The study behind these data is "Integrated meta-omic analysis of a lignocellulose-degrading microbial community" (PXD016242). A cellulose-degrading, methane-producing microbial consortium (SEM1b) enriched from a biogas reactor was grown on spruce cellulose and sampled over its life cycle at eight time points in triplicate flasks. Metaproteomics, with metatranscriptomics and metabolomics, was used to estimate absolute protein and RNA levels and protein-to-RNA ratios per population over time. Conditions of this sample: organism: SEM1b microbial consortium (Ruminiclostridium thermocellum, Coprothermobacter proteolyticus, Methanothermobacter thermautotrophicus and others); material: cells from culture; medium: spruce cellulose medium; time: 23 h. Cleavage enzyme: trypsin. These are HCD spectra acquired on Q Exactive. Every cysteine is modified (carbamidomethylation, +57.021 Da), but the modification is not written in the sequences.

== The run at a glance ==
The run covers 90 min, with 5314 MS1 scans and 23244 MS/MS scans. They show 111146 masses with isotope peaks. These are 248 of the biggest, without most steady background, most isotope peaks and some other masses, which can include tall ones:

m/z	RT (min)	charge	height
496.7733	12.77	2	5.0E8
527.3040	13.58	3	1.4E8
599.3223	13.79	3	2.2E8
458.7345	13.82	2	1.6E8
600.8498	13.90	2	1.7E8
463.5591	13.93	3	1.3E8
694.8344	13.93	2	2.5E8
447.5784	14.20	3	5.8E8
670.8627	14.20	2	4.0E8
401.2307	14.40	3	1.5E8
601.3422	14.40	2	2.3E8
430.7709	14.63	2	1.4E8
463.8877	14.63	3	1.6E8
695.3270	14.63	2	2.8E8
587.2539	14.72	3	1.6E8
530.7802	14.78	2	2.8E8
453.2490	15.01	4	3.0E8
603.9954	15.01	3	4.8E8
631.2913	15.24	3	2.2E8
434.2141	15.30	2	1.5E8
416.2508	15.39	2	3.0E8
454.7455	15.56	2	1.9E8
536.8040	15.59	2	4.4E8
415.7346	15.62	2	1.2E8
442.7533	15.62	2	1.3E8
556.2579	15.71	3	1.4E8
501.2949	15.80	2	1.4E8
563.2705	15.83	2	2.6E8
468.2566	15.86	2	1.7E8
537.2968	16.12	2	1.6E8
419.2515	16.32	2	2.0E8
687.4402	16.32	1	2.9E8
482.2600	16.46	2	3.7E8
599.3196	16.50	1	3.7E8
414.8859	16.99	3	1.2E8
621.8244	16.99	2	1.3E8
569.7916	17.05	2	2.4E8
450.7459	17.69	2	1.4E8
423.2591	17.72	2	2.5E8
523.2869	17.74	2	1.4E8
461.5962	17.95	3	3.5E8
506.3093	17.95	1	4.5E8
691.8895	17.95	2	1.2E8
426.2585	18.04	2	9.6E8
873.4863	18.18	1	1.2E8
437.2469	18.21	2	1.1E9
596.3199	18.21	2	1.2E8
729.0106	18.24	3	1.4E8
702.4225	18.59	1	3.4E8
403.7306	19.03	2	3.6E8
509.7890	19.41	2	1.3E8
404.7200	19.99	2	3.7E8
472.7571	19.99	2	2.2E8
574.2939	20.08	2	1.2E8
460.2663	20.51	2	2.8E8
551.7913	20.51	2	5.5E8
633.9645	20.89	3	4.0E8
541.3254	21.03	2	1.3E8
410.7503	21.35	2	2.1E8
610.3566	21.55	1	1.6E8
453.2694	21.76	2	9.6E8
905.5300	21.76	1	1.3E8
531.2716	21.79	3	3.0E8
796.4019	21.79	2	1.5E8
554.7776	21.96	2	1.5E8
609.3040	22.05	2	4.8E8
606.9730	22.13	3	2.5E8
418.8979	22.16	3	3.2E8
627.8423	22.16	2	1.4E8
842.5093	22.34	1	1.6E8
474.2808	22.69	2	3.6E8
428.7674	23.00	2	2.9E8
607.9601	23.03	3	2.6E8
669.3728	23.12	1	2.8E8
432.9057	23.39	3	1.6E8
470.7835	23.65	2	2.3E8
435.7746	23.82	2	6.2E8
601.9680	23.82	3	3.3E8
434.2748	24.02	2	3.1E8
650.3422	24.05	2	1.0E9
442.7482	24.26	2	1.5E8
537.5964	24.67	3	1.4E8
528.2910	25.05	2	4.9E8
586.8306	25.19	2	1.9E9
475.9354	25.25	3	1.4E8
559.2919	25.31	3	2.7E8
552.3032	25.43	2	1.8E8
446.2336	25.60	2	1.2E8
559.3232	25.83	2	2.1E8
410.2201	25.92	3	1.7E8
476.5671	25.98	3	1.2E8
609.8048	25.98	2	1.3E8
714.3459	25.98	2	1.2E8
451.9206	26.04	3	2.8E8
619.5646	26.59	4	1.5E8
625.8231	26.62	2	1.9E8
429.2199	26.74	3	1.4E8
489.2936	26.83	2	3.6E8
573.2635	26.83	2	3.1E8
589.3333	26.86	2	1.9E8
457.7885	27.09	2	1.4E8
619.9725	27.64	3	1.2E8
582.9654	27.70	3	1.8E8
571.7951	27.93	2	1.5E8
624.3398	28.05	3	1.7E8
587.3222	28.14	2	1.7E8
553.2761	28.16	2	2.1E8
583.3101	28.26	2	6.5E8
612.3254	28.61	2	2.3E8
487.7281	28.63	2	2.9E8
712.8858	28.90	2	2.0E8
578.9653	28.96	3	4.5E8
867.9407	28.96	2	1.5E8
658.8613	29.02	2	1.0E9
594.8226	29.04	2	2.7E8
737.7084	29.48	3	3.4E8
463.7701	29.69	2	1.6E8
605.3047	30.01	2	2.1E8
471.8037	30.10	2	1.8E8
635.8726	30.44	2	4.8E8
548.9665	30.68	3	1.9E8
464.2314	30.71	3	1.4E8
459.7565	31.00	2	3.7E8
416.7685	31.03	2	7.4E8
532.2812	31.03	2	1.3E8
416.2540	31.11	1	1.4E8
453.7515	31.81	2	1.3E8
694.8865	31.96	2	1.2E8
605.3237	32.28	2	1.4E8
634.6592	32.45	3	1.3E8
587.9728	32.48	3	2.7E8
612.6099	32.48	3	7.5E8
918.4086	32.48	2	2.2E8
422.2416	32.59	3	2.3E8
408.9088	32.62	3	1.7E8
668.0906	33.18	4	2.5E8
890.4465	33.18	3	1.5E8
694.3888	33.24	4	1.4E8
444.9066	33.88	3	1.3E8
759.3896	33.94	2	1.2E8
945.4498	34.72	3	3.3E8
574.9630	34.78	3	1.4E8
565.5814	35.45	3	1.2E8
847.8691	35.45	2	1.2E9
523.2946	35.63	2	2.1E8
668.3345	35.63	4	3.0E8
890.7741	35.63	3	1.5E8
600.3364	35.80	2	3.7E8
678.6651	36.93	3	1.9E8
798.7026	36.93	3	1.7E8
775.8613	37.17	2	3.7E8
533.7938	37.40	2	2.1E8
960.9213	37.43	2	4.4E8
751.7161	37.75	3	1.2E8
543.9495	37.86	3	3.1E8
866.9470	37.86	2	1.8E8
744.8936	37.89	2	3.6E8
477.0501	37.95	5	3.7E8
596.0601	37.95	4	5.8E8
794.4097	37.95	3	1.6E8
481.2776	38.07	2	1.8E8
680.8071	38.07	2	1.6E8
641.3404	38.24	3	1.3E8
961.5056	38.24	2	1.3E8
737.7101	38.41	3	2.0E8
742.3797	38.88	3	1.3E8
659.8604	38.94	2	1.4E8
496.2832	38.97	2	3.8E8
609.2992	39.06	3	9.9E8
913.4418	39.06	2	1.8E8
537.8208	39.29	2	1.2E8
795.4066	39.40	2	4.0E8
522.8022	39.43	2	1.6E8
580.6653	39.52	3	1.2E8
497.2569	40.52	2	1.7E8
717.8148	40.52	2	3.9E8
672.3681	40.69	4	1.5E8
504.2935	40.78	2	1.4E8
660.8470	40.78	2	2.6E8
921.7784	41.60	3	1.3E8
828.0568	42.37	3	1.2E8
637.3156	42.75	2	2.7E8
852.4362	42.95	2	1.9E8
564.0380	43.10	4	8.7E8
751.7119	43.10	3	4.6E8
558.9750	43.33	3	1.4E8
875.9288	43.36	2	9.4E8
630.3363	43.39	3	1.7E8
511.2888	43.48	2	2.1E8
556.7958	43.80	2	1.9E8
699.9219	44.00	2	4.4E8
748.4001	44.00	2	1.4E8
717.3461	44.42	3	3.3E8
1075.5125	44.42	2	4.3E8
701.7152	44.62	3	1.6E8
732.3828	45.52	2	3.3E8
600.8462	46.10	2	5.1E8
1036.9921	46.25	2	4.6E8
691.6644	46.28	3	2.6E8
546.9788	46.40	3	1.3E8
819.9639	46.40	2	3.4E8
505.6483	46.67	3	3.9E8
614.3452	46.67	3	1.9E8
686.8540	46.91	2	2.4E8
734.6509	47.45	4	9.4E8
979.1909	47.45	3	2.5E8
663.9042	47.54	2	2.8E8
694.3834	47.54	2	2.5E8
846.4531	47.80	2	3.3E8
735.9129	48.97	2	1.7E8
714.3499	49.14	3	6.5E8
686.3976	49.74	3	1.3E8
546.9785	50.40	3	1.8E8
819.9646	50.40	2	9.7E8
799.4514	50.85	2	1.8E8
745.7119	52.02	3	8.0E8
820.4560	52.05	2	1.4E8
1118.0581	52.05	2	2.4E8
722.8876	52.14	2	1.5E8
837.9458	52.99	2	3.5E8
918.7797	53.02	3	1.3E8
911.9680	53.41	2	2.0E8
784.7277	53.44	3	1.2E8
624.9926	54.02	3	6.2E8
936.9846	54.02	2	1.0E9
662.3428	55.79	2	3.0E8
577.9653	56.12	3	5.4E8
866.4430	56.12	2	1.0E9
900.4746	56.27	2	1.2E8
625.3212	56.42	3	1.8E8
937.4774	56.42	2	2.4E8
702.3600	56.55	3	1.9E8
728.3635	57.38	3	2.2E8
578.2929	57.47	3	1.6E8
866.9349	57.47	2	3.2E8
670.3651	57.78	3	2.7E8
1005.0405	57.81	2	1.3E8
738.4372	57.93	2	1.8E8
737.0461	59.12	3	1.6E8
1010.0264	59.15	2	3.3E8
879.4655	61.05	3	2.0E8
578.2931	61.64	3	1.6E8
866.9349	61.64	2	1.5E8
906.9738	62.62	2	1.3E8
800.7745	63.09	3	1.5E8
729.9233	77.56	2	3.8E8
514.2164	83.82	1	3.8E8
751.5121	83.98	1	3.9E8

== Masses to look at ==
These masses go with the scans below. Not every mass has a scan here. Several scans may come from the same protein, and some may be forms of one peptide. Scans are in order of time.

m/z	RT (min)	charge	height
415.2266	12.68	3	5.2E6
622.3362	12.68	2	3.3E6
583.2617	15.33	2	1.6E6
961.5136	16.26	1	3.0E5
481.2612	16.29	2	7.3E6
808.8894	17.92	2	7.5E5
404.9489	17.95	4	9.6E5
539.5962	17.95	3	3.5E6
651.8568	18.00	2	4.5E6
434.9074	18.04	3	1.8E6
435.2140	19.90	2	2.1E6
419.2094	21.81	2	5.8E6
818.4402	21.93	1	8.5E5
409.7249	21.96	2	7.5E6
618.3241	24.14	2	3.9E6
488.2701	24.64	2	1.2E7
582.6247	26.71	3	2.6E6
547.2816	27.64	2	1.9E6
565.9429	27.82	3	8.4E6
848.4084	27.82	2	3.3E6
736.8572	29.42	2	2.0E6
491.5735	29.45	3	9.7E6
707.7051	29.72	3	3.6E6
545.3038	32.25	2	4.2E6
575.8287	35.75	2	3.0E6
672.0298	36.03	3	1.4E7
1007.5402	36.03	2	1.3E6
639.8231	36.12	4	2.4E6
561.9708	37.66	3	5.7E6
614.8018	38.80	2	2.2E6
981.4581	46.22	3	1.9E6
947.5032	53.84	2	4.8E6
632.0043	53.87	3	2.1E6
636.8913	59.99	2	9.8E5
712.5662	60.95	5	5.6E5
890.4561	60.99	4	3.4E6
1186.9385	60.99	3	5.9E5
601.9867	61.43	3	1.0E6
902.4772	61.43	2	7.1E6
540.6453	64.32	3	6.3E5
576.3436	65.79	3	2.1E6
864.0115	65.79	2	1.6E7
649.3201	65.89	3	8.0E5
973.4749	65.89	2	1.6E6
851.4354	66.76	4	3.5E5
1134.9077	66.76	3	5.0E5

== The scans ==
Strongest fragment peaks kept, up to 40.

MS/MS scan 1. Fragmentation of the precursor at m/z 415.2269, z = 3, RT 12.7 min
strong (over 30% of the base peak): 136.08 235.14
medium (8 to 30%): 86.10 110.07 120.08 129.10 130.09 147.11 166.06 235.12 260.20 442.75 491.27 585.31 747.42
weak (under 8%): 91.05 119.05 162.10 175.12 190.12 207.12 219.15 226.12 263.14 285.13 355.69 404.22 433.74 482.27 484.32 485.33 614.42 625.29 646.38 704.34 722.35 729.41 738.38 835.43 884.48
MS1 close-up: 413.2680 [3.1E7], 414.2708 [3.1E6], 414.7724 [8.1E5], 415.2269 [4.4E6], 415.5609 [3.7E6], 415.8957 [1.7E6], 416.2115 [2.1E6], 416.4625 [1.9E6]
Fragment ions:
immonium Y: 136.08
a2: 235.14
internal-PH: 235.12
y1-18: 129.10
y8(2+): 491.27
y1: 147.11
y7(2+): 442.75
immonium H: 110.07
y6: 747.42
y1-17: 130.09
y2: 260.20
immonium L/I: 86.10
y8-18(2+): 482.27
y7-18(2+): 433.74
internal-PH-28: 207.12
b2: 263.14
internal-PHTKEE: 722.35
y7: 884.48
y5: 646.38
y6-18: 729.41
Top hit: YVPHTKEEIK (99%)
From: Probable glycine dehydrogenase (decarboxylating) subunit 1 (gcvPA, B5Y9D4, Coprothermobacter proteolyticus)

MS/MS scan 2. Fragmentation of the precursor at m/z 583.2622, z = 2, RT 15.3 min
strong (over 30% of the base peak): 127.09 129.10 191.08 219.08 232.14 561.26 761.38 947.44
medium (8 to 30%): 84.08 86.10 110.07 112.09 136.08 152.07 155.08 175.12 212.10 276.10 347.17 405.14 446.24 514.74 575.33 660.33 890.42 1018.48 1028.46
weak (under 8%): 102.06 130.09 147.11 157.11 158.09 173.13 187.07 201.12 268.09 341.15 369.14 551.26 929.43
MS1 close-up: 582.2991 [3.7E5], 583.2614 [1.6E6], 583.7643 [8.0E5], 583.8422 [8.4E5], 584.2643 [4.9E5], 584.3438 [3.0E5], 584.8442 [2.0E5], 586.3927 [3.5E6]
Fragment ions:
a2: 191.08
y2: 232.14
b2: 219.08
y9: 947.44
y7: 761.38
y5: 561.26
y6: 660.33
y1: 175.12
y4: 446.24
b3: 276.10
y8: 890.42
y10: 1018.48
b2-64: 155.08
y3: 347.17
b3-64: 212.10
b4: 405.14
immonium R-17: 112.09
y1-17: 158.09
b4-64: 341.15
y9-18: 929.43
internal-TV-28: 173.13
internal-GQ(deam): 187.07
prec-64(2+): 551.26
y1-18: 157.11
internal-TV: 201.12
Top hit: M(ox)AGQ(deam)TVDVDGR (99%)
From: Probable glycine dehydrogenase (decarboxylating) subunit 1 (gcvPA, B5Y9D4, Coprothermobacter proteolyticus)

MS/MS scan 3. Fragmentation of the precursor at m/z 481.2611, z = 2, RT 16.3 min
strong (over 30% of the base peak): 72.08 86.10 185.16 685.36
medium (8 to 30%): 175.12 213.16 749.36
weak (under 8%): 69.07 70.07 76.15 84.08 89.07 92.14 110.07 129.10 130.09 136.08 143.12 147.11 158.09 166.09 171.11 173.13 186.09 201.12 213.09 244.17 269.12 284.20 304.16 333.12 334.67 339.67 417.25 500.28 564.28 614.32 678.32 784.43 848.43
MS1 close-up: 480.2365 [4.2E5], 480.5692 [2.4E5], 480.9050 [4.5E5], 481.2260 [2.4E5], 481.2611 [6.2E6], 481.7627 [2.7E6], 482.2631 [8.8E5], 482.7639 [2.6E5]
Fragment ions:
immonium L/I: 86.10
a2: 185.16
y6-64: 685.36
immonium V: 72.08
y6: 749.36
b2: 213.16
y1: 175.12
y7-64: 784.43
y5: 678.32
y7: 848.43
y5-64: 614.32
internal-VA-28: 143.12
y2: 304.16
y3: 417.25
y4: 564.28
internal-VA: 171.11
y5(2+): 339.67
internal-ANM(ox): 333.12
y4-64: 500.28
internal-AN: 186.09
y1-17: 158.09
b3: 284.20
Top hit: IVANM(ox)IER (99%)
From: TldD/PmbA family protein, putative (COPRO5265_0060, B5Y6N5, Coprothermobacter proteolyticus)

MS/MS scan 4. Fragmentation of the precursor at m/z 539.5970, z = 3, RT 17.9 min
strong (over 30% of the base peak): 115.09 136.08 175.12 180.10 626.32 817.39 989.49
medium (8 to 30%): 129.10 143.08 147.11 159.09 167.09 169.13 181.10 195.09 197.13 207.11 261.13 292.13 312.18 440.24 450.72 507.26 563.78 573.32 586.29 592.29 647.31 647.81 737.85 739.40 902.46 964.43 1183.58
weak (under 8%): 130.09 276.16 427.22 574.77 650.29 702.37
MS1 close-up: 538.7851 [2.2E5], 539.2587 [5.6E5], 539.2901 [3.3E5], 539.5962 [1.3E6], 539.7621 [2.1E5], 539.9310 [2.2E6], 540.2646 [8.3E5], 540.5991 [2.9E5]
Fragment ions:
immonium Y: 136.08
y4: 626.32
y7: 989.49
a2: 115.09
y1: 175.12
y3: 440.24
b2: 143.08
y6: 902.46
internal-GH: 195.09
immonium W: 159.09
y5: 739.40
y2: 312.18
y10-17(2+): 647.81
y11(2+): 737.85
y9(2+): 592.29
y9: 1183.58
internal-YQ: 292.13
y8(2+): 563.78
internal-GH-28: 167.09
y10-18(2+): 647.31
Top hit: AAYQGHSYIWQHR (99%)
From: TldD/PmbA family protein, putative (COPRO5265_0060, B5Y6N5, Coprothermobacter proteolyticus)

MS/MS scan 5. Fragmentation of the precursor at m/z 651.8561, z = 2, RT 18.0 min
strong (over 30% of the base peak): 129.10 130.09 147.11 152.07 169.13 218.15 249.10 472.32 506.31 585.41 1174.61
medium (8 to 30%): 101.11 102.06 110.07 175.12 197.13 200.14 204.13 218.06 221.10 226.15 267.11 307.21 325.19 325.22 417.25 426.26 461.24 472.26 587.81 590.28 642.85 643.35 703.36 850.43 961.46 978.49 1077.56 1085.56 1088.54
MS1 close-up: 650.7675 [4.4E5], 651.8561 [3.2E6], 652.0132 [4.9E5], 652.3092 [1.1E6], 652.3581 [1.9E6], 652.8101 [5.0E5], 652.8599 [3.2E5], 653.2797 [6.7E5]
Fragment ions:
y1-18: 129.10
y2: 218.15
y1: 147.11
internal-PV-28: 169.13
y11: 1174.61
y1-17: 130.09
b3-18: 307.21
y8: 850.43
y9: 978.49
prec-17(2+): 643.35
internal-PVQ: 325.19
y5: 461.24
y10: 1077.56
internal-PV: 197.13
y6: 590.28
b2: 226.15
b10: 1085.56
immonium E: 102.06
y9-17: 961.46
a1: 101.11
prec-18(2+): 642.85
y7: 703.36
y11(2+): 587.81
b3: 325.22
y2-18: 200.14
internal-PVQF: 472.26
Top hit: KPVQFIEGGEAK (99%)
From: TldD/PmbA family protein, putative (COPRO5265_0060, B5Y6N5, Coprothermobacter proteolyticus)

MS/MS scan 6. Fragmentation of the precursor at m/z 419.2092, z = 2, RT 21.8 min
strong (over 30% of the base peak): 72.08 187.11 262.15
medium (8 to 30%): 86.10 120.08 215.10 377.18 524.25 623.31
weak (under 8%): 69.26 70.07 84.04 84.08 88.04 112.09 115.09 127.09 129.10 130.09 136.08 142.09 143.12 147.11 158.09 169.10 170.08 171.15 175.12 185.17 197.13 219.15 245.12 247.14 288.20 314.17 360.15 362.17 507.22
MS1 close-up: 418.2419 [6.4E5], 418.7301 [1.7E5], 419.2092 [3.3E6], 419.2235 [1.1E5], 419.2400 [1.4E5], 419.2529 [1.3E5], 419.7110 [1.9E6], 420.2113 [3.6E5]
Fragment ions:
a2: 187.11
y2: 262.15
immonium V: 72.08
b2: 215.10
y5: 623.31
y4: 524.25
immonium F: 120.08
y3: 377.18
y1: 175.12
internal-VF-28: 219.15
y2-17: 245.12
a1: 88.04
y1-17: 158.09
y3-17: 360.15
y4-17: 507.22
internal-VF: 247.14
immonium R-17: 112.09
b3: 314.17
internal-VFD: 362.17
Top hit: DVVFDSR (85%)
From: TldD/PmbA family protein, putative (COPRO5265_0060, B5Y6N5, Coprothermobacter proteolyticus)

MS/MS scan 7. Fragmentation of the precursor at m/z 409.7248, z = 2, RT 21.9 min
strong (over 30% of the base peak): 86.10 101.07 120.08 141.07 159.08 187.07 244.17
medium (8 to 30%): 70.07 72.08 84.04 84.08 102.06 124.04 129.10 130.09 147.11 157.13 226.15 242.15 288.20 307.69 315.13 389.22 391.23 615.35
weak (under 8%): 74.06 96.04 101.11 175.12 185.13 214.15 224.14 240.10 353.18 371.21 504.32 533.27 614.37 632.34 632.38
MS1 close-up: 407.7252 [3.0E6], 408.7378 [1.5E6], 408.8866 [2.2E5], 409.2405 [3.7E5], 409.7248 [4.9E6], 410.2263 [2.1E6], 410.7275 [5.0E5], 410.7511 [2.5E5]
Fragment ions:
y2: 244.17
a2: 159.08
immonium L/I: 86.10
immonium Q: 101.07
b2: 187.07
immonium F: 120.08
immonium P: 70.07
y1: 147.11
y3: 391.23
immonium E: 102.06
immonium E-18: 84.04
y1-18: 129.10
y2-18: 226.15
immonium K-17: 84.08
b3: 315.13
y5-17: 615.35
internal-QL: 242.15
y1-17: 130.09
internal-QLF: 389.22
y4: 504.32
y5: 632.38
internal-QL-28: 214.15
immonium K: 101.11
Top hit: GEQLFPK (99%)
From: TldD/PmbA family protein, putative (COPRO5265_0060, B5Y6N5, Coprothermobacter proteolyticus)

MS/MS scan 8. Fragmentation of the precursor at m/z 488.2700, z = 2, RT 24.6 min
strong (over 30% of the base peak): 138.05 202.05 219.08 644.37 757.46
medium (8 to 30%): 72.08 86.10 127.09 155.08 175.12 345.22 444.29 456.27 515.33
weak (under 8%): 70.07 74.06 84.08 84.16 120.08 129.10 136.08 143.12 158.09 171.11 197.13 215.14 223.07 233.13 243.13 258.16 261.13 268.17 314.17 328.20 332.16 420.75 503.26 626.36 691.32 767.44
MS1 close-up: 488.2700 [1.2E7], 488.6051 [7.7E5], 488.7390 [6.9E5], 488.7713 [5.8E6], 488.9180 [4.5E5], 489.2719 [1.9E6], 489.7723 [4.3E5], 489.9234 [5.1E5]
Fragment ions:
y7: 757.46
b2: 219.08
y6: 644.37
immonium L/I: 86.10
y5: 515.33
b2-64: 155.08
y1: 175.12
y3: 345.22
prec-64(2+): 456.27
immonium V: 72.08
y4: 444.29
internal-M(ox)L-28: 233.13
b3: 332.16
y1-17: 158.09
y3-17: 328.20
b3-64: 268.17
internal-LEA: 314.17
y6-18: 626.36
internal-LE: 243.13
internal-LE-28: 215.14
internal-AV-28: 143.12
internal-M(ox)L: 261.13
internal-AV: 171.11
Top hit: AM(ox)LEAVGLR (99%)
From: Probable glycine dehydrogenase (decarboxylating) subunit 1 (gcvPA, B5Y9D4, Coprothermobacter proteolyticus)

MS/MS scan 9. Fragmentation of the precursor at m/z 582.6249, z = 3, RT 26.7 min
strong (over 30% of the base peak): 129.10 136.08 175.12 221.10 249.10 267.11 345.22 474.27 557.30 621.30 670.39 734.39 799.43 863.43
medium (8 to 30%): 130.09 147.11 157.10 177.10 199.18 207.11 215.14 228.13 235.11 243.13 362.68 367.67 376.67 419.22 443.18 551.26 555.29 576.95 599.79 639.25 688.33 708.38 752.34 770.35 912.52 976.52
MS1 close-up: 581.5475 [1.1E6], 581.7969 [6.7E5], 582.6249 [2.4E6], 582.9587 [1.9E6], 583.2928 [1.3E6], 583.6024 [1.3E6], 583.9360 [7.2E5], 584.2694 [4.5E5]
Fragment ions:
b2-18: 249.10
y7-64: 799.43
y5-64: 557.30
y7: 863.43
y6-64: 670.39
y3: 345.22
y4: 474.27
y5: 621.30
b2: 267.11
y1: 175.12
y6: 734.39
y8: 976.52
b6-18: 752.34
y8-64: 912.52
b5-18: 639.25
b6: 770.35
b6-18(2+): 376.67
Top hit: EHM(ox)DKLIELM(ox)EGLR (99%)
From: Probable glycine dehydrogenase (decarboxylating) subunit 1 (gcvPA, B5Y9D4, Coprothermobacter proteolyticus)

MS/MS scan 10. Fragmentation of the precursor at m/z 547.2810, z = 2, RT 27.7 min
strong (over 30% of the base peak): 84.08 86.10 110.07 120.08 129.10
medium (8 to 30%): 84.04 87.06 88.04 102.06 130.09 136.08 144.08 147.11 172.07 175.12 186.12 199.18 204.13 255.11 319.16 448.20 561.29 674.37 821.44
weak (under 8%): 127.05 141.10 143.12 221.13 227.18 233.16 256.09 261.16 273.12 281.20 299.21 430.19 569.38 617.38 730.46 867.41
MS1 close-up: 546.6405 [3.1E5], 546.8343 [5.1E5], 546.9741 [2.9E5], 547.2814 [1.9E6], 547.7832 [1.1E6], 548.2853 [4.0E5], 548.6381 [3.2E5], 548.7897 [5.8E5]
Fragment ions:
immonium L/I: 86.10
y1-18: 129.10
immonium F: 120.08
immonium K-17: 84.08
y2: 204.13
y5: 561.29
immonium D: 88.04
y2-18: 186.12
internal-LI-28: 199.18
y6: 674.37
y7: 821.44
y4: 448.20
b3-18: 255.11
y1: 147.11
y3: 319.16
b2: 172.07
a1: 87.06
y1-17: 130.09
immonium E-18: 84.04
a2: 144.08
immonium E: 102.06
b3: 273.12
internal-FL-28: 233.16
y4-18: 430.19
internal-FL: 261.16
internal-LI: 227.18
b3-17: 256.09
Top hit: NGTFLIEDGK (99%)
From: TldD/PmbA family protein, putative (COPRO5265_0060, B5Y6N5, Coprothermobacter proteolyticus)

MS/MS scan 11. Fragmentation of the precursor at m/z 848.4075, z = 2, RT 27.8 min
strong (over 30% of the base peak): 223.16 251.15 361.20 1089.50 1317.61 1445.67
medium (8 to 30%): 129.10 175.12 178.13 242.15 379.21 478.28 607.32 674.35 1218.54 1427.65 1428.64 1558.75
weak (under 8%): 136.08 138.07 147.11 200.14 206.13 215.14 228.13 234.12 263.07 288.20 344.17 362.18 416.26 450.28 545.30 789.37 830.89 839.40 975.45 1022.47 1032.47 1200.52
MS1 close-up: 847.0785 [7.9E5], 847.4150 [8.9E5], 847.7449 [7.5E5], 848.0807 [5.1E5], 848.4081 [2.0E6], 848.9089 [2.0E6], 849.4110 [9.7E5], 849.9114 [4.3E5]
Fragment ions:
b2: 251.15
a2: 223.16
b3-18: 361.20
y12: 1445.67
y11: 1317.61
y9: 1089.50
y10: 1218.54
y12-17: 1428.64
y5: 674.35
b3: 379.21
y13: 1558.75
y1: 175.12
b4: 478.28
internal-LQ: 242.15
y12-18: 1427.65
b5: 607.32
y3: 416.26
y4: 545.30
y8: 1032.47
y6: 789.37
prec-18(2+): 839.40
a4: 450.28
y10-18: 1200.52
y7: 975.45
y2: 288.20
internal-QV-28: 200.14
internal-QV: 228.13
b3-17: 362.18
b9: 1022.47
Top hit: HLQVEGGWDEEQLR (99%)
From: Probable glycine dehydrogenase (decarboxylating) subunit 1 (gcvPA, B5Y9D4, Coprothermobacter proteolyticus)

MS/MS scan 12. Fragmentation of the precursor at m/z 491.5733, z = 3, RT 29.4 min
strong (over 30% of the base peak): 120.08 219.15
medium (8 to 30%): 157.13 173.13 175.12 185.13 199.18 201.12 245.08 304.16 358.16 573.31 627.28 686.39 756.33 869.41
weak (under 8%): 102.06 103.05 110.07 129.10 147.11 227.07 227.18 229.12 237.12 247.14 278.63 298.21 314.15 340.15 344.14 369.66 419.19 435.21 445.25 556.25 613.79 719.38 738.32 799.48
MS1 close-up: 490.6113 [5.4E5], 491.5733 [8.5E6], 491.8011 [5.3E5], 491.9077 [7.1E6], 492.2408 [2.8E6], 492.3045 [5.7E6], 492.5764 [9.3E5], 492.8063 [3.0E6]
Fragment ions:
immonium F: 120.08
a2: 219.15
y6: 756.33
y2: 304.16
internal-ED: 245.08
y5: 627.28
internal-VE-28: 201.12
y7: 869.41
internal-EDL: 358.16
y1: 175.12
internal-LI-28: 199.18
y4: 556.25
b2: 247.14
internal-VE: 229.12
y3: 419.19
immonium H: 110.07
internal-VED: 344.14
internal-ED-18: 227.07
y7(2+): 435.21
internal-LI: 227.18
immonium E: 102.06
y5(2+): 314.15
y6-18(2+): 369.66
y4(2+): 278.63
y6-18: 738.32
y10(2+): 613.79
internal-EDL-18: 340.15
Top hit: FVEDLIEAHDER (99%)
From: TldD/PmbA family protein, putative (COPRO5265_0060, B5Y6N5, Coprothermobacter proteolyticus)
Probably co-isolated: ALIIGAGGVGR/2 at m/z 492.30, with b2 185.13, b3 298.21, y5 445.25, y7 573.31, y8 686.39, y9 799.48

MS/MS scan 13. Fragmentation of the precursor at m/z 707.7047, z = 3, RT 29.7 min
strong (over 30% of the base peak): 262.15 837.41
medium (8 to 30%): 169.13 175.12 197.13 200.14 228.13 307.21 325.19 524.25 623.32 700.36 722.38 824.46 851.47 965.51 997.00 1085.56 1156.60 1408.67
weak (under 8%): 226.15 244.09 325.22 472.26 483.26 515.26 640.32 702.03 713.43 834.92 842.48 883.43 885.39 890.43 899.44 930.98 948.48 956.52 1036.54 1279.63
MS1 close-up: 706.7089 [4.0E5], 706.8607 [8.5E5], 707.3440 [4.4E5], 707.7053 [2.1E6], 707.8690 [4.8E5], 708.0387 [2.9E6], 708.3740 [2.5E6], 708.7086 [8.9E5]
Against scan 5, the neutral mass is about 818.39 Da heavier. The peaks in common include that scan's b2, b3 and b10. Shifted by that mass, divided by the ion's charge: that scan's y1 to 965.51 (y8 here), y2 to 1036.54 (y9 here), y5 to 1279.63 (y12 here), y6 to 1408.67 (y13 here), y11(2+) to 997.00 (y18(2+) here).
Fragment ions:
y2: 262.15
y7: 837.41
y5: 623.32
b7-18: 824.46
y6: 722.38
internal-PVQ: 325.19
y4: 524.25
b11: 1156.60
b10: 1085.56
internal-PV-28: 169.13
b13(2+): 700.36
y1: 175.12
b3-18: 307.21
internal-VQ: 228.13
y18(2+): 997.00
y8: 965.51
internal-AK: 200.14
y13: 1408.67
internal-PV: 197.13
y12: 1279.63
b2: 226.15
prec-17(3+): 702.03
y9: 1036.54
internal-PVQF: 472.26
b3: 325.22
y15(2+): 834.92
y16-17(2+): 890.43
b9: 956.52
y8(2+): 483.26
b6: 713.43
y17(2+): 948.48
b7: 842.48
internal-EGG: 244.09
y12(2+): 640.32
Top hit: KPVQFIEGGEAKDVVFDSR (99%)
From: TldD/PmbA family protein, putative (COPRO5265_0060, B5Y6N5, Coprothermobacter proteolyticus)

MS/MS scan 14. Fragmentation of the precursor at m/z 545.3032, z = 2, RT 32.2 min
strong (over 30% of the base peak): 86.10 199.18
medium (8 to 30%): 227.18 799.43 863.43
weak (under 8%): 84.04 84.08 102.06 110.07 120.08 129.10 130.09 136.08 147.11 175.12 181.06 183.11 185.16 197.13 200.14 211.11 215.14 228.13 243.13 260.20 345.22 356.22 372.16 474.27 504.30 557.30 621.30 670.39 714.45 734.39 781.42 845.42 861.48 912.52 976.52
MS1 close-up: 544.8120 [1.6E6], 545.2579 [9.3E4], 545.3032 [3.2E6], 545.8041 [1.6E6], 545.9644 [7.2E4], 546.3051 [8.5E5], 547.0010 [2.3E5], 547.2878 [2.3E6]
Against scan 9, the neutral mass is about 656.26 Da lighter. Shared peaks include that scan's y1, y3, y4, y5, y6, y7 and y8.
Fragment ions:
immonium L/I: 86.10
a2: 199.18
y7-64: 799.43
y7: 863.43
b2: 227.18
y6: 734.39
y6-64: 670.39
y1: 175.12
y3: 345.22
y5: 621.30
y4: 474.27
y5-64: 557.30
internal-IE-28: 215.14
internal-IE: 243.13
b3: 356.22
immonium E-18: 84.04
y8: 976.52
immonium E: 102.06
y8-64: 912.52
y7-18: 845.42
Top hit: LIELM(ox)EGLR (99%)
From: Probable glycine dehydrogenase (decarboxylating) subunit 1 (gcvPA, B5Y9D4, Coprothermobacter proteolyticus)

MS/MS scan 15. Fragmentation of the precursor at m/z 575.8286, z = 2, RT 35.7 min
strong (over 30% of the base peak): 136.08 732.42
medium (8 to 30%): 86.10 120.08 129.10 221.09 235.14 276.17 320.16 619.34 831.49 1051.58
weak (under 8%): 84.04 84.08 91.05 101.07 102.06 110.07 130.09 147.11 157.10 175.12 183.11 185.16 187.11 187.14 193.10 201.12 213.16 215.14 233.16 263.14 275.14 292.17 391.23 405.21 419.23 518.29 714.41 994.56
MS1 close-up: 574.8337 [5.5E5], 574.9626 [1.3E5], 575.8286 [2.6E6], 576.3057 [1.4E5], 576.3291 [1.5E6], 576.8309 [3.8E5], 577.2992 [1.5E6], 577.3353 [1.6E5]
Fragment ions:
immonium Y: 136.08
y6: 732.42
immonium L/I: 86.10
b3: 320.16
y5: 619.34
y7: 831.49
y2: 276.17
internal-YV-28: 235.14
a2: 129.10
y9: 1051.58
internal-GY: 221.09
y1: 175.12
y4: 518.29
b2: 157.10
a4: 391.23
internal-YV: 263.14
internal-LT: 215.14
y3: 405.21
internal-GY-28: 193.10
y8: 994.56
internal-VL-28: 185.16
internal-VL: 213.16
y6-18: 714.41
a3: 292.17
internal-LT-28: 187.14
b4: 419.23
Top hit: VGYVLTLQ(deam)TR (99%)
From: Probable glycine dehydrogenase (decarboxylating) subunit 1 (gcvPA, B5Y9D4, Coprothermobacter proteolyticus)

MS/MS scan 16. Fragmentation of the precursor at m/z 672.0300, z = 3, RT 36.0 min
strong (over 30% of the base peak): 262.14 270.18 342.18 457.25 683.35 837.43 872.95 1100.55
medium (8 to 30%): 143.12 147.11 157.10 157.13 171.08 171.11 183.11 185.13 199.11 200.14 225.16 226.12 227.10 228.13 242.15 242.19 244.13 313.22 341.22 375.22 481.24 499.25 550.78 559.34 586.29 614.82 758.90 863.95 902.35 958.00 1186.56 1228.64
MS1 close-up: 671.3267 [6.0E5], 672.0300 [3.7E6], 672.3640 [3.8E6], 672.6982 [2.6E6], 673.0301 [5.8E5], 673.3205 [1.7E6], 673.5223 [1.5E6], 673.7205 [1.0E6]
Fragment ions:
y10: 1100.55
y17(2+): 872.95
y16(2+): 837.43
b3: 270.18
y2: 262.14
y19(2+): 958.00
y3: 375.22
y5: 559.34
y1: 147.11
b2: 157.10
internal-GI-28: 143.12
y11: 1228.64
a3: 242.19
internal-PE: 227.10
internal-GIA: 242.15
internal-IA: 185.13
b4: 341.22
internal-GI: 171.11
internal-IA-28: 157.13
internal-PE-28: 199.11
y17-18(2+): 863.95
y2-18: 244.13
a4: 313.22
y11(2+): 614.82
y10(2+): 550.78
Top hit: VGIAGTSSLKPEEADALLN(deam)K (99%)
From: TldD/PmbA family protein, putative (COPRO5265_0060, B5Y6N5, Coprothermobacter proteolyticus)

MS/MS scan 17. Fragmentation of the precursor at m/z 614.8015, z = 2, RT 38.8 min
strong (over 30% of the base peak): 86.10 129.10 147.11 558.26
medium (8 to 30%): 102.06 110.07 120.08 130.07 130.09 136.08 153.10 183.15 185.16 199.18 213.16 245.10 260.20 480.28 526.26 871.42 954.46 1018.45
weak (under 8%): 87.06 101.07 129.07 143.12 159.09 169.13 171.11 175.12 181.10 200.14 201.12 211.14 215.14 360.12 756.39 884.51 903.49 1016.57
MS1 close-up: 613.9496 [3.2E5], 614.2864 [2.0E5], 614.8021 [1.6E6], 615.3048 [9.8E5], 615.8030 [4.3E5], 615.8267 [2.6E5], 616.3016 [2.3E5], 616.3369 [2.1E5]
Fragment ions:
immonium L/I: 86.10
y9(2+): 558.26
y1-18: 129.10
y1: 147.11
immonium Y: 136.08
immonium F: 120.08
y9-64(2+): 526.26
y1-17: 130.09
y7: 871.42
y2: 260.20
y8-64: 954.46
a2: 183.15
y8: 1018.45
internal-PM(ox): 245.10
immonium E: 102.06
y4: 480.28
internal-PM(ox)D: 360.12
b2: 211.14
y6: 756.39
Top hit: LPM(ox)DFEGYLK (99%)
From: TldD/PmbA family protein, putative (COPRO5265_0060, B5Y6N5, Coprothermobacter proteolyticus)

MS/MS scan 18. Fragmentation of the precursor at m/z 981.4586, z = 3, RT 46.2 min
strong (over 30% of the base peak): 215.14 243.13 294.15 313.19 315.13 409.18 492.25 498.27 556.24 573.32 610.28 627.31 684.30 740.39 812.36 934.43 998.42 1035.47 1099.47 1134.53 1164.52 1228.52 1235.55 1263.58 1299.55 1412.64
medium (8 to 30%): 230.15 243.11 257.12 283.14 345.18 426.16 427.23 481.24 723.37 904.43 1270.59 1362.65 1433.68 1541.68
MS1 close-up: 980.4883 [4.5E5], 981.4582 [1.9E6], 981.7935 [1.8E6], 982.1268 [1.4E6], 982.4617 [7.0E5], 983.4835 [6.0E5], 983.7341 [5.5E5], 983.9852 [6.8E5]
Fragment ions:
y8: 998.42
y2: 294.15
y9: 1099.47
y10: 1228.52
y3: 409.18
y11: 1299.55
b5: 498.27
y4: 556.24
b6: 627.31
y8-64: 934.43
internal-EL: 243.13
y11-64: 1235.55
y9-64: 1035.47
b7: 740.39
b6-17: 610.28
b3: 313.19
y10-64: 1164.52
internal-TL: 215.14
y5: 684.30
internal-NAE: 315.13
y4-64: 492.25
y12: 1412.64
y6: 812.36
b7-17: 723.37
internal-QN: 243.11
y3-64: 345.18
y2-64: 230.15
b4: 427.23
b13-18: 1270.59
y13: 1541.68
internal-QQ: 257.12
b5-17: 481.24
Top hit: ALQNAELSSGESTLELAETGEQQFDM(ox)K (99%)
From: TldD/PmbA family protein, putative (COPRO5265_0060, B5Y6N5, Coprothermobacter proteolyticus)

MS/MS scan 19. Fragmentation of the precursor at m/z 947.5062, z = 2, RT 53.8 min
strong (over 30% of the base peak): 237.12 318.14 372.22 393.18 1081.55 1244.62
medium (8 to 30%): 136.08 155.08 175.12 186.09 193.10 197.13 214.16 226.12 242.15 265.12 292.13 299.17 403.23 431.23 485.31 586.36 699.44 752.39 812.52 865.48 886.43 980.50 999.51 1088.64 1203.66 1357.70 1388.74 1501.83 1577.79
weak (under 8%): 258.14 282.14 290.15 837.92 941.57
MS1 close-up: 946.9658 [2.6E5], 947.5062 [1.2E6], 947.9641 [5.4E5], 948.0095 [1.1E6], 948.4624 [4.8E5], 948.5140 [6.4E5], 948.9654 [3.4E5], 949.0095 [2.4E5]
Fragment ions:
y3: 372.22
a2: 237.12
b3: 393.18
internal-PQ: 226.12
immonium Y: 136.08
b2: 265.12
y12: 1388.74
y4: 485.31
y6: 699.44
internal-QLG: 299.17
y5: 586.36
y13: 1501.83
internal-YQ: 292.13
internal-QL-28: 214.16
y10: 1203.66
y9: 1088.64
internal-QL: 242.15
y7: 812.52
internal-GQ: 186.09
y8: 941.57
y2-17: 258.14
Top hit: TYQLGQDFEILTLPQK (99%)
From: Probable glycine dehydrogenase (decarboxylating) subunit 1 (gcvPA, B5Y9D4, Coprothermobacter proteolyticus)
Probably co-isolated: GYPGYLYTDLATIYER/2 at m/z 947.97, with y1 175.12, b3 318.14, y6 752.39, y7 865.48, y8 980.50, y9 1081.55, y10 1244.62, y11 1357.70, y13 1577.79

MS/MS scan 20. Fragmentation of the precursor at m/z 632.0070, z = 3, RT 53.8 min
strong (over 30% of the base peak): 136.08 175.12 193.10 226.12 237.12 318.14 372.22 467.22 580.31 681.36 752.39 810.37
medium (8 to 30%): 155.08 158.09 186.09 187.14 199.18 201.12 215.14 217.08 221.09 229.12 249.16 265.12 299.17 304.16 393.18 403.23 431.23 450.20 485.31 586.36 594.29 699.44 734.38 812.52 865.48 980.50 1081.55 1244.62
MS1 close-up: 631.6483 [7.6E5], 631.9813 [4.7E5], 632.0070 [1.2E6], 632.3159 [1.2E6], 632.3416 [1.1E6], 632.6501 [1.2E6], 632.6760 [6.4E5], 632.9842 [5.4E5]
The same neutral mass as scan 19, at another charge and at about the same time. Recurring here: that scan's b2, b3, y3, y4, y5, y6 and y7.
Fragment ions:
y3: 372.22
immonium Y: 136.08
a2: 237.12
y6: 699.44
y5: 586.36
b3: 393.18
y7: 812.52
y4: 485.31
b2: 265.12
internal-QLG: 299.17
Top hit: TYQLGQDFEILTLPQK (90%)
From: Probable glycine dehydrogenase (decarboxylating) subunit 1 (gcvPA, B5Y9D4, Coprothermobacter proteolyticus)

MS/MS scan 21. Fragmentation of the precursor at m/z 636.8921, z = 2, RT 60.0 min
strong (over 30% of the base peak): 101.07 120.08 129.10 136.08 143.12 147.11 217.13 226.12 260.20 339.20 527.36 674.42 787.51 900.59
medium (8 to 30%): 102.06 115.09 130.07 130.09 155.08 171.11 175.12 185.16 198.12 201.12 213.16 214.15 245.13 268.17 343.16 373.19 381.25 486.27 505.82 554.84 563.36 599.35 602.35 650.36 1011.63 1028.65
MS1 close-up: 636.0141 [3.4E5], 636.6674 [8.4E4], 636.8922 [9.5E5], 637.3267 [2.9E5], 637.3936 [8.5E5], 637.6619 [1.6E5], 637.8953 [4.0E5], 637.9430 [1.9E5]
Fragment ions:
immonium F: 120.08
internal-PQ: 226.12
y5: 527.36
immonium Q: 101.07
y1: 147.11
a2: 217.13
y1-18: 129.10
y8: 900.59
y7: 787.51
y2: 260.20
internal-GI-28: 143.12
y6: 674.42
internal-PQI: 339.20
b2: 245.13
internal-PGI: 268.17
y10(2+): 563.36
y1-17: 130.09
b3: 373.19
internal-GI: 171.11
internal-PGIL: 381.25
internal-PQ-28: 198.12
y9: 1028.65
y9-17: 1011.63
internal-PG: 155.08
b4: 486.27
y10-17(2+): 554.84
b5: 599.35
Top hit: FPQILFPGILK (99%)
From: Uncharacterized protein (Cthe_2576, A3DIJ7, Acetivibrio thermocellus)

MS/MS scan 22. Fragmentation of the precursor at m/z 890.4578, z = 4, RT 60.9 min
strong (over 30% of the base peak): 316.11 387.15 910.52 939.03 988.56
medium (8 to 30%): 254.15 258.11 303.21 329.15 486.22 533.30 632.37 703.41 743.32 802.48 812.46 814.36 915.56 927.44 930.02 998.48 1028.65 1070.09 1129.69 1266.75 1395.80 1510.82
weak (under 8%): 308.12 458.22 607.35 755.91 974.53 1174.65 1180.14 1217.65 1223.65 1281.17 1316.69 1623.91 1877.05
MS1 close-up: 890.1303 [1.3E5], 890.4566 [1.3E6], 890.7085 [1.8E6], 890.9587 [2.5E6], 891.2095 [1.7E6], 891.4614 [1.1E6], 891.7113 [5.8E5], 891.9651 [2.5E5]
Fragment ions:
y17(2+): 939.03
b4: 387.15
b3: 316.11
y16(2+): 910.52
y18(2+): 988.56
y6: 703.41
y19(2+): 1070.09
b5: 486.22
y7: 802.48
y10: 1129.69
y2: 303.21
y13: 1510.82
y8: 915.56
y11: 1266.75
b8: 814.36
y9: 1028.65
internal-QEA: 329.15
b9: 927.44
y14(2+): 812.46
y12: 1395.80
y4: 533.30
internal-QE: 258.11
internal-VGP: 254.15
y17-18(2+): 930.02
b7: 743.32
y5: 632.37
b10: 998.48
y24(2+): 1316.69
y21(2+): 1180.14
y23(2+): 1281.17
y13(2+): 755.91
internal-SGY: 308.12
y22(2+): 1223.65
y17: 1877.05
y16(3+): 607.35
a5: 458.22
y14: 1623.91
Top hit: DAEAVQEALADSGYYVGPVIDEHTLLVAVTEKR (99%)
From: Probable glycine dehydrogenase (decarboxylating) subunit 1 (gcvPA, B5Y9D4, Coprothermobacter proteolyticus)

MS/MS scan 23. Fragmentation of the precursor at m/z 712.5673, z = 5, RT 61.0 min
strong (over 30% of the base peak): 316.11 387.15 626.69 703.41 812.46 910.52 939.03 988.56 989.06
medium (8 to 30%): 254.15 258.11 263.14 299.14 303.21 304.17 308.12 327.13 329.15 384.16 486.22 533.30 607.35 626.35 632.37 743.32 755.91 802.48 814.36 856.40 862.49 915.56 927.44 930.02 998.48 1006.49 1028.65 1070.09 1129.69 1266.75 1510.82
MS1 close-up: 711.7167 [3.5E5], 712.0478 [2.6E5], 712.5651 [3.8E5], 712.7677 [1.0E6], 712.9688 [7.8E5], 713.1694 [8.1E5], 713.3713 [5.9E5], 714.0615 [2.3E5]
The same neutral mass as scan 22, at another charge and at about the same time. Recurring here: that scan's y13, y13(2+), y14(2+), y16(2+), y16(3+), y17(2+), y18(2+) and y19(2+).
Fragment ions:
y17(2+): 939.03
b4: 387.15
y18(2+) 13C: 989.06
y16(2+): 910.52
b3: 316.11
y6: 703.41
y17(3+) 13C: 626.69
y14(2+): 812.46
y18(2+): 988.56
b8: 814.36
y7: 802.48
y17(3+): 626.35
y2: 303.21
y4: 533.30
internal-YY-28: 299.14
y8: 915.56
y16(3+): 607.35
y13(2+): 755.91
y5: 632.37
b5: 486.22
y10: 1129.69
y19(2+): 1070.09
b7: 743.32
internal-VGP: 254.15
internal-SGY: 308.12
b10: 998.48
internal-QEA: 329.15
y11: 1266.75
b9: 927.44
y13: 1510.82
internal-GYY: 384.16
internal-YY: 327.13
internal-QE: 258.11
y9: 1028.65
internal-YV: 263.14
y17-18(2+): 930.02
Top hit: DAEAVQEALADSGYYVGPVIDEHTLLVAVTEKR (99%)
From: Probable glycine dehydrogenase (decarboxylating) subunit 1 (gcvPA, B5Y9D4, Coprothermobacter proteolyticus)

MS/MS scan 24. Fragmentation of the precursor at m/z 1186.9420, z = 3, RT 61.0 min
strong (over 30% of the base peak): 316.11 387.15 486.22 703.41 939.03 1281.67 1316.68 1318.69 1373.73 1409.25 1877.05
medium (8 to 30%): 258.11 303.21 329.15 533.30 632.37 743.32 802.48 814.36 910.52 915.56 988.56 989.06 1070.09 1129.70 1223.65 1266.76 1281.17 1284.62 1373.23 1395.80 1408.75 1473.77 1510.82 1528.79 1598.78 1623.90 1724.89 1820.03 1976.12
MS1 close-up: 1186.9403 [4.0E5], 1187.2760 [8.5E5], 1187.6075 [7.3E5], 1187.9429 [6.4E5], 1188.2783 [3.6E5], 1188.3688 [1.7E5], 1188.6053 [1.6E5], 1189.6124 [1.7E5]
Same neutral mass as scan 22, at another charge and at about the same time. Recurring here: scan 22's y16(2+), y17, y17(2+), y18(2+), y19(2+), y22(2+), y23(2+) and y24(2+).
Fragment ions:
b4: 387.15
b3: 316.11
y17: 1877.05
y17(2+): 939.03
y23(2+) 13C: 1281.67
y26(2+) 13C: 1409.25
y25(2+) 13C: 1373.73
y24(2+): 1316.68
y6: 703.41
b5: 486.22
y12: 1395.80
y2: 303.21
y13: 1510.82
b8: 814.36
y22(2+): 1223.65
y18(2+) 13C: 989.06
y16: 1820.03
y23(2+): 1281.17
y8: 915.56
y10: 1129.70
internal-QEA: 329.15
y7: 802.48
y16(2+): 910.52
y4: 533.30
y28-17(2+): 1528.79
y18(2+): 988.56
b7: 743.32
internal-QE: 258.11
y19(2+): 1070.09
y25(2+): 1373.23
y11: 1266.76
y14: 1623.90
y26(2+): 1408.75
y18: 1976.12
y5: 632.37
Top hit: DAEAVQEALADSGYYVGPVIDEHTLLVAVTEKR (99%)
From: Probable glycine dehydrogenase (decarboxylating) subunit 1 (gcvPA, B5Y9D4, Coprothermobacter proteolyticus)

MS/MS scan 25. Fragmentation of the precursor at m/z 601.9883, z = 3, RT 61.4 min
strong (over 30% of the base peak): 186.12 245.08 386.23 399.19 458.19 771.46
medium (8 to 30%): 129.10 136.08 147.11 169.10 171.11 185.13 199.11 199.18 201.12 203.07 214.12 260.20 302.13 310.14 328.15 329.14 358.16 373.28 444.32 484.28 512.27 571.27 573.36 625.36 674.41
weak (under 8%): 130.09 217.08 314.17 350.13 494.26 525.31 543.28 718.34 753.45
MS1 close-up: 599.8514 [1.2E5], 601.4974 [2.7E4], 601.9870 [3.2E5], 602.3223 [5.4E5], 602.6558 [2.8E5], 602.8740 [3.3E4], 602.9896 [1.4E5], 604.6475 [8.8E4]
Fragment ions:
y7: 771.46
y7(2+): 386.23
a2: 186.12
internal-PTEA: 399.19
b4: 458.19
internal-DE: 245.08
internal-DEL: 358.16
b2: 214.12
internal-PTEAL: 512.27
b5: 571.27
y6: 674.41
y1-18: 129.10
internal-PTE: 328.15
y1: 147.11
b3: 329.14
internal-PT: 199.11
internal-PTEALL: 625.36
y4: 444.32
internal-AL: 185.13
y2: 260.20
internal-PTE-18: 310.14
internal-PT-28: 171.11
y3: 373.28
y5: 573.36
internal-SD: 203.07
internal-TEA: 302.13
b6: 718.34
internal-DE-28: 217.08
y7-18: 753.45
y1-17: 130.09
internal-FSD: 350.13
a5: 543.28
internal-EAL: 314.17
Top hit: NVDELFSDIPTEALLK (99%)
From: Probable glycine dehydrogenase (decarboxylating) subunit 1 (gcvPA, B5Y9D4, Coprothermobacter proteolyticus)

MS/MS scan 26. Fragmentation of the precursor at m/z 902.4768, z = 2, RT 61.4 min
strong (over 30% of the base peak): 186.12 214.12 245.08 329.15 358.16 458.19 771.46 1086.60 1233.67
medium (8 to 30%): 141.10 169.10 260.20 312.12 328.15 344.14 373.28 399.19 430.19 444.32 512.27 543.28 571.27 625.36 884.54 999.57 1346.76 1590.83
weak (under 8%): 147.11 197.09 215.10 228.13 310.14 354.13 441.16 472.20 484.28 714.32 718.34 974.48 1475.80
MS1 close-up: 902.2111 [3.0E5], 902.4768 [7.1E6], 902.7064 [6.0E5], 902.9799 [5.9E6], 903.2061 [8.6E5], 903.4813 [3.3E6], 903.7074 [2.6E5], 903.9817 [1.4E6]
The same neutral mass as scan 25, at another charge and at about the same time. Recurring here: scan 25's b4, b5, b6, y1, y2, y3, y4 and y7.
Fragment ions:
a2: 186.12
y7: 771.46
b2: 214.12
y11: 1233.67
y10: 1086.60
b4: 458.19
internal-DE: 245.08
internal-DEL: 358.16
b3: 329.15
y8: 884.54
internal-PTEA: 399.19
internal-PTEAL: 512.27
y9: 999.57
y12: 1346.76
y4: 444.32
b5: 571.27
y14: 1590.83
internal-PTEALL: 625.36
internal-PTE: 328.15
y3: 373.28
b3-17: 312.12
y2: 260.20
a5: 543.28
a4: 430.19
internal-VDE: 344.14
y1: 147.11
internal-VD: 215.10
b2-17: 197.09
b4-17: 441.16
internal-PTE-18: 310.14
b6: 718.34
y13: 1475.80
Top hit: NVDELFSDIPTEALLK (99%)
From: Probable glycine dehydrogenase (decarboxylating) subunit 1 (gcvPA, B5Y9D4, Coprothermobacter proteolyticus)

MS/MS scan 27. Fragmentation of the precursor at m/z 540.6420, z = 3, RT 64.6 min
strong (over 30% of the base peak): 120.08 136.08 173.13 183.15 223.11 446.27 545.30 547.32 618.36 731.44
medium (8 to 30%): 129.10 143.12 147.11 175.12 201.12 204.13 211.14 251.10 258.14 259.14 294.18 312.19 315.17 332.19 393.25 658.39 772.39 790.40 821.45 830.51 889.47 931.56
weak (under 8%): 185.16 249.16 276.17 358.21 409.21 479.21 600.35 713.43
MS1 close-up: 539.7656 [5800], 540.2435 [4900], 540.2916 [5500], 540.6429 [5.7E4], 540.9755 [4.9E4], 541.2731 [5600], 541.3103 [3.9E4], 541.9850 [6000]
Fragment ions:
a2: 223.11
y6: 618.36
immonium Y: 136.08
y5: 547.32
y7: 731.44
y4: 446.27
internal-PL-28: 183.15
b2: 251.10
internal-PL: 211.14
internal-PLT-18: 294.18
y1: 175.12
y9: 931.56
internal-PLT: 312.19
b7-18: 772.39
y2-17: 259.14
y8: 830.51
b8: 889.47
b7: 790.40
y7-18: 713.43
y6-18: 600.35
b4: 479.21
y2: 276.17
Top hit: SYLDPLTVLATGITR (99%)
From: TldD/PmbA family protein, putative (COPRO5265_0060, B5Y6N5, Coprothermobacter proteolyticus)
Probably co-isolated: SLGLPLFAYLGGVQGK/3 at m/z 540.65, with y1 147.11, b2 201.12, y2 204.13, b3 258.14, y3 332.19, y6 545.30, y7 658.39, y8 821.45

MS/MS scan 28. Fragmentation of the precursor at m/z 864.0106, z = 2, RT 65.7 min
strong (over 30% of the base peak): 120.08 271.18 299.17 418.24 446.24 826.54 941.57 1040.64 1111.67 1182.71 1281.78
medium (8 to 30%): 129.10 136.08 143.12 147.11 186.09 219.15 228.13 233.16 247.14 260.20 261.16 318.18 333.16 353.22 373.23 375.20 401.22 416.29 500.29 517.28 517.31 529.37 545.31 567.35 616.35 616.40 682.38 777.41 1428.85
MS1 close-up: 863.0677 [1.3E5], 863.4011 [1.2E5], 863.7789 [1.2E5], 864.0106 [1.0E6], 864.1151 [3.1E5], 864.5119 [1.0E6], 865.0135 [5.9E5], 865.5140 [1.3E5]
Fragment ions:
y8: 826.54
y12: 1182.71
a4: 271.18
immonium F: 120.08
y11: 1111.67
b4: 299.17
a5: 418.24
y9: 941.57
b5: 446.24
y13: 1281.78
y10: 1040.64
internal-LF-28: 233.16
internal-LF: 261.16
y4: 416.29
b3: 186.09
y6: 616.40
a6: 517.31
internal-GLF: 318.18
y5: 529.37
y2: 260.20
b6: 545.31
internal-FV-28: 219.15
y14: 1428.85
internal-GGL: 228.13
internal-GGLF: 375.20
internal-FV: 247.14
y1-18: 129.10
b7: 616.35
y1: 147.11
internal-PLSLGV: 567.35
Top hit: AGGLFVAAVDPLSLGVLK (99%)
From: Probable glycine dehydrogenase (decarboxylating) subunit 1 (gcvPA, B5Y9D4, Coprothermobacter proteolyticus)

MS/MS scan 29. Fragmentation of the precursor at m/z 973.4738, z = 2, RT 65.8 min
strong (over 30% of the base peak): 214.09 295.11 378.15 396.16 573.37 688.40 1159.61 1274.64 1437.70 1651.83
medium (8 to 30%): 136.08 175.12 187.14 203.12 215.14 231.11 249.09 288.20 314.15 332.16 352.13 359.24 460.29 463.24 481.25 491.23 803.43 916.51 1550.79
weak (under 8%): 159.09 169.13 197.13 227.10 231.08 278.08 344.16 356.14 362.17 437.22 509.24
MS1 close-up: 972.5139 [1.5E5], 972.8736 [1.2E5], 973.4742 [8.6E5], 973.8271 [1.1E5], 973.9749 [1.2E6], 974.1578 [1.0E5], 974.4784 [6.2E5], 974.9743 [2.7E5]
Fragment ions:
y12: 1437.70
b2: 295.11
y10: 1159.61
b3-18: 378.15
y11: 1274.64
b3: 396.16
y5: 573.37
y14: 1651.83
y6: 688.40
y1: 175.12
y13: 1550.79
b4-18: 491.23
b3-64: 332.16
y7: 803.43
b2-64: 231.11
y8: 916.51
internal-TI-28: 187.14
internal-TI: 215.14
y4: 460.29
immonium Y: 136.08
y3: 359.24
a4: 481.25
y2: 288.20
internal-M(ox)T: 249.09
internal-M(ox)T-18: 231.08
b4: 509.24
internal-TI-18: 197.13
internal-M(ox)TI: 362.17
immonium W: 159.09
internal-M(ox)TI-18: 344.16
Top hit: FM(ox)TIYDWGLDDLTALR (99%)
From: TldD/PmbA family protein, putative (COPRO5265_0060, B5Y6N5, Coprothermobacter proteolyticus)

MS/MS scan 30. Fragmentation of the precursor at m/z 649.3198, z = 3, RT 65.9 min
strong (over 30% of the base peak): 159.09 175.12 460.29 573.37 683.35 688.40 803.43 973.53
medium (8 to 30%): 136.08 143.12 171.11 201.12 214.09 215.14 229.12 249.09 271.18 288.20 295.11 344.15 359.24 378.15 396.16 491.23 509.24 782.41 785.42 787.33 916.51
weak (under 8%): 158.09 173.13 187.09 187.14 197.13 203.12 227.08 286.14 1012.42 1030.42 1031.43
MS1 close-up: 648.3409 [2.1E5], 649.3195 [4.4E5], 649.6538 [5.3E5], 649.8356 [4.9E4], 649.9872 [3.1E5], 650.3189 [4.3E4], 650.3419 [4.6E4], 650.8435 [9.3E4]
Same neutral mass as scan 29, in a different charge state and at about the same time. Shared peaks include scan 29's y1, y2, y3, y4, y5, y6, y7 and y8.
Fragment ions:
y7: 803.43
y4: 460.29
immonium W: 159.09
y6: 688.40
y5: 573.37
y1: 175.12
y9: 973.53
b2: 295.11
y3: 359.24
internal-GL-28: 143.12
b3-18: 378.15
immonium Y: 136.08
y8: 916.51
b3: 396.16
internal-GL: 171.11
internal-LD-28: 201.12
internal-LD: 229.12
b4-18: 491.23
y2-17: 271.18
y7-18: 785.42
internal-TI: 215.14
internal-LDD: 344.15
y2: 288.20
internal-M(ox)T: 249.09
b4: 509.24
b6: 787.33
internal-TI-28: 187.14
internal-GLD: 286.14
internal-TI-18: 197.13
y1-17: 158.09
b8-18: 1012.42
Top hit: FM(ox)TIYDWGLDDLTALR (99%)
From: TldD/PmbA family protein, putative (COPRO5265_0060, B5Y6N5, Coprothermobacter proteolyticus)

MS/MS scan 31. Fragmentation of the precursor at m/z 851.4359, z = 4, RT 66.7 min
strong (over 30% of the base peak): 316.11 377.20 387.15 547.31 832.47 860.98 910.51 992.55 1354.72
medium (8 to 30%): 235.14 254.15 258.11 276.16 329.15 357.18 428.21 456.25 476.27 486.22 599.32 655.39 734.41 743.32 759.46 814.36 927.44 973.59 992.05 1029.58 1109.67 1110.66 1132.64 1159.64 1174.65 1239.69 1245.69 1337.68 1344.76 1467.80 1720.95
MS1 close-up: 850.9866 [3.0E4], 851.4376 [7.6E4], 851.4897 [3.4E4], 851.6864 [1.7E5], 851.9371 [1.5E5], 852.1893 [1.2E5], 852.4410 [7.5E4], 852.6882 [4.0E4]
Compared with scan 23, the neutral mass is about 156.09 Da lighter. The peaks in common include scan 23's b3, b4, b5, b7, b8 and b9. Shifted by that mass, divided by the ion's charge: that scan's y8 to 759.46 (y7 here), y10 to 973.59 (y9 here), y11 to 1110.66 (y10 here), y13 to 1354.72 (y12 here), y14(2+) to 734.41 (y13(2+) here).
Fragment ions:
y16(2+): 860.98
b4: 387.15
b3: 316.11
y17(2+): 910.51
y3: 377.20
y15(2+): 832.47
y18(2+) 13C: 992.55
y5: 547.31
y12: 1354.72
b5: 486.22
y10: 1110.66
b8: 814.36
internal-VGP: 254.15
y18(2+): 992.05
internal-VQE: 357.18
y13(2+): 734.41
b9: 927.44
y9: 973.59
y16: 1720.95
b7: 743.32
y13: 1467.80
y2: 276.16
y7: 759.46
internal-QEA: 329.15
internal-QE: 258.11
y4: 476.27
internal-EAVQ: 428.21
y11: 1239.69
Top hit: DAEAVQEALADSGYYVGPVIDEHTLLVAVTEK (99%)
From: Probable glycine dehydrogenase (decarboxylating) subunit 1 (gcvPA, B5Y9D4, Coprothermobacter proteolyticus)

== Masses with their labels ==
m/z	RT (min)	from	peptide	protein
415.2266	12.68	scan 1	YVPHTKEEIK	gcvPA
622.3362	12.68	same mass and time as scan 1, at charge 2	YVPHTKEEIK	gcvPA
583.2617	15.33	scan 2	M(ox)AGQ(deam)TVDVDGR	gcvPA
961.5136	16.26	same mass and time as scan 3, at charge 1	IVANM(ox)IER	TldD/PmbA family protein, putative (B5Y6N5)
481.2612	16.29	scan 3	IVANM(ox)IER	TldD/PmbA family protein, putative (B5Y6N5)
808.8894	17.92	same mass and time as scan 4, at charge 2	AAYQGHSYIWQHR	TldD/PmbA family protein, putative (B5Y6N5)
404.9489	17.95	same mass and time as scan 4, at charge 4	AAYQGHSYIWQHR	TldD/PmbA family protein, putative (B5Y6N5)
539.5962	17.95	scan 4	AAYQGHSYIWQHR	TldD/PmbA family protein, putative (B5Y6N5)
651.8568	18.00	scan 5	KPVQFIEGGEAK	TldD/PmbA family protein, putative (B5Y6N5)
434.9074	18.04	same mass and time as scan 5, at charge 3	KPVQFIEGGEAK	TldD/PmbA family protein, putative (B5Y6N5)
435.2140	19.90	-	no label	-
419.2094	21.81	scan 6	DVVFDSR	TldD/PmbA family protein, putative (B5Y6N5)
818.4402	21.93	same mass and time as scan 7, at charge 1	GEQLFPK	TldD/PmbA family protein, putative (B5Y6N5)
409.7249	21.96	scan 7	GEQLFPK	TldD/PmbA family protein, putative (B5Y6N5)
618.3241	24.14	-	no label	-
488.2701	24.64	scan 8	AM(ox)LEAVGLR	gcvPA
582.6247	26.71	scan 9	EHM(ox)DKLIELM(ox)EGLR	gcvPA
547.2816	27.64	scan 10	NGTFLIEDGK	TldD/PmbA family protein, putative (B5Y6N5)
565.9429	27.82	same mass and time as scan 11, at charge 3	HLQVEGGWDEEQLR	gcvPA
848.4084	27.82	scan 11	HLQVEGGWDEEQLR	gcvPA
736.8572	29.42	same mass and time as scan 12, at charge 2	FVEDLIEAHDER	TldD/PmbA family protein, putative (B5Y6N5)
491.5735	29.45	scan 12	FVEDLIEAHDER	TldD/PmbA family protein, putative (B5Y6N5)
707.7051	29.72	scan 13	KPVQFIEGGEAKDVVFDSR	TldD/PmbA family protein, putative (B5Y6N5)
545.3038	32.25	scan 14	LIELM(ox)EGLR	gcvPA
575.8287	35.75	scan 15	VGYVLTLQ(deam)TR	gcvPA
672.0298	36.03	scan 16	VGIAGTSSLKPEEADALLN(deam)K	TldD/PmbA family protein, putative (B5Y6N5)
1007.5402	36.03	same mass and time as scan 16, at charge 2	VGIAGTSSLKPEEADALLN(deam)K	TldD/PmbA family protein, putative (B5Y6N5)
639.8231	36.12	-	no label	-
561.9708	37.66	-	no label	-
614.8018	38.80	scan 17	LPM(ox)DFEGYLK	TldD/PmbA family protein, putative (B5Y6N5)
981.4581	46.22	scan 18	ALQNAELSSGESTLELAETGEQQFDM(ox)K	TldD/PmbA family protein, putative (B5Y6N5)
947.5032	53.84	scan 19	TYQLGQDFEILTLPQK	gcvPA
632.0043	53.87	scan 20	TYQLGQDFEILTLPQK	gcvPA
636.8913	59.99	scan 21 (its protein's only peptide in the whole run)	FPQILFPGILK	Uncharacterized protein (A3DIJ7) (rests on one peptide)
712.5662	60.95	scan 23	DAEAVQEALADSGYYVGPVIDEHTLLVAVTEKR	gcvPA
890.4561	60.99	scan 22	DAEAVQEALADSGYYVGPVIDEHTLLVAVTEKR	gcvPA
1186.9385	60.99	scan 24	DAEAVQEALADSGYYVGPVIDEHTLLVAVTEKR	gcvPA
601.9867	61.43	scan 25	NVDELFSDIPTEALLK	gcvPA
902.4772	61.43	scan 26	NVDELFSDIPTEALLK	gcvPA
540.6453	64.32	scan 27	SYLDPLTVLATGITR	TldD/PmbA family protein, putative (B5Y6N5)
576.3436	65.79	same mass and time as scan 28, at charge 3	AGGLFVAAVDPLSLGVLK	gcvPA
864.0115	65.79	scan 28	AGGLFVAAVDPLSLGVLK	gcvPA
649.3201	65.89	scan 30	FM(ox)TIYDWGLDDLTALR	TldD/PmbA family protein, putative (B5Y6N5)
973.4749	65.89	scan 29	FM(ox)TIYDWGLDDLTALR	TldD/PmbA family protein, putative (B5Y6N5)
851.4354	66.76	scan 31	DAEAVQEALADSGYYVGPVIDEHTLLVAVTEK	gcvPA
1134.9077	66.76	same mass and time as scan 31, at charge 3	DAEAVQEALADSGYYVGPVIDEHTLLVAVTEK	gcvPA

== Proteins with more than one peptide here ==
- Scans 1, 2, 8, 9, 11, 14, 15, 19, 20, 22, 23, 24, 25, 26, 28 and 31: 12 peptides of Probable glycine dehydrogenase (decarboxylating) subunit 1 (gcvPA, B5Y9D4, Coprothermobacter proteolyticus). These scans cover residues 3-37, 39-52, 172-187, 229-246, 291-311, 387-419 and 422-435 of its 435 residues.
- Scans 3, 4, 5, 6, 7, 10, 12, 13, 16, 17, 18, 27, 29 and 30: 13 peptides of TldD/PmbA family protein, putative (COPRO5265_0060, B5Y6N5, Coprothermobacter proteolyticus). These scans cover residues 62-108, 111-122, 125-132, 245-309 and 367-391 of its 442 residues.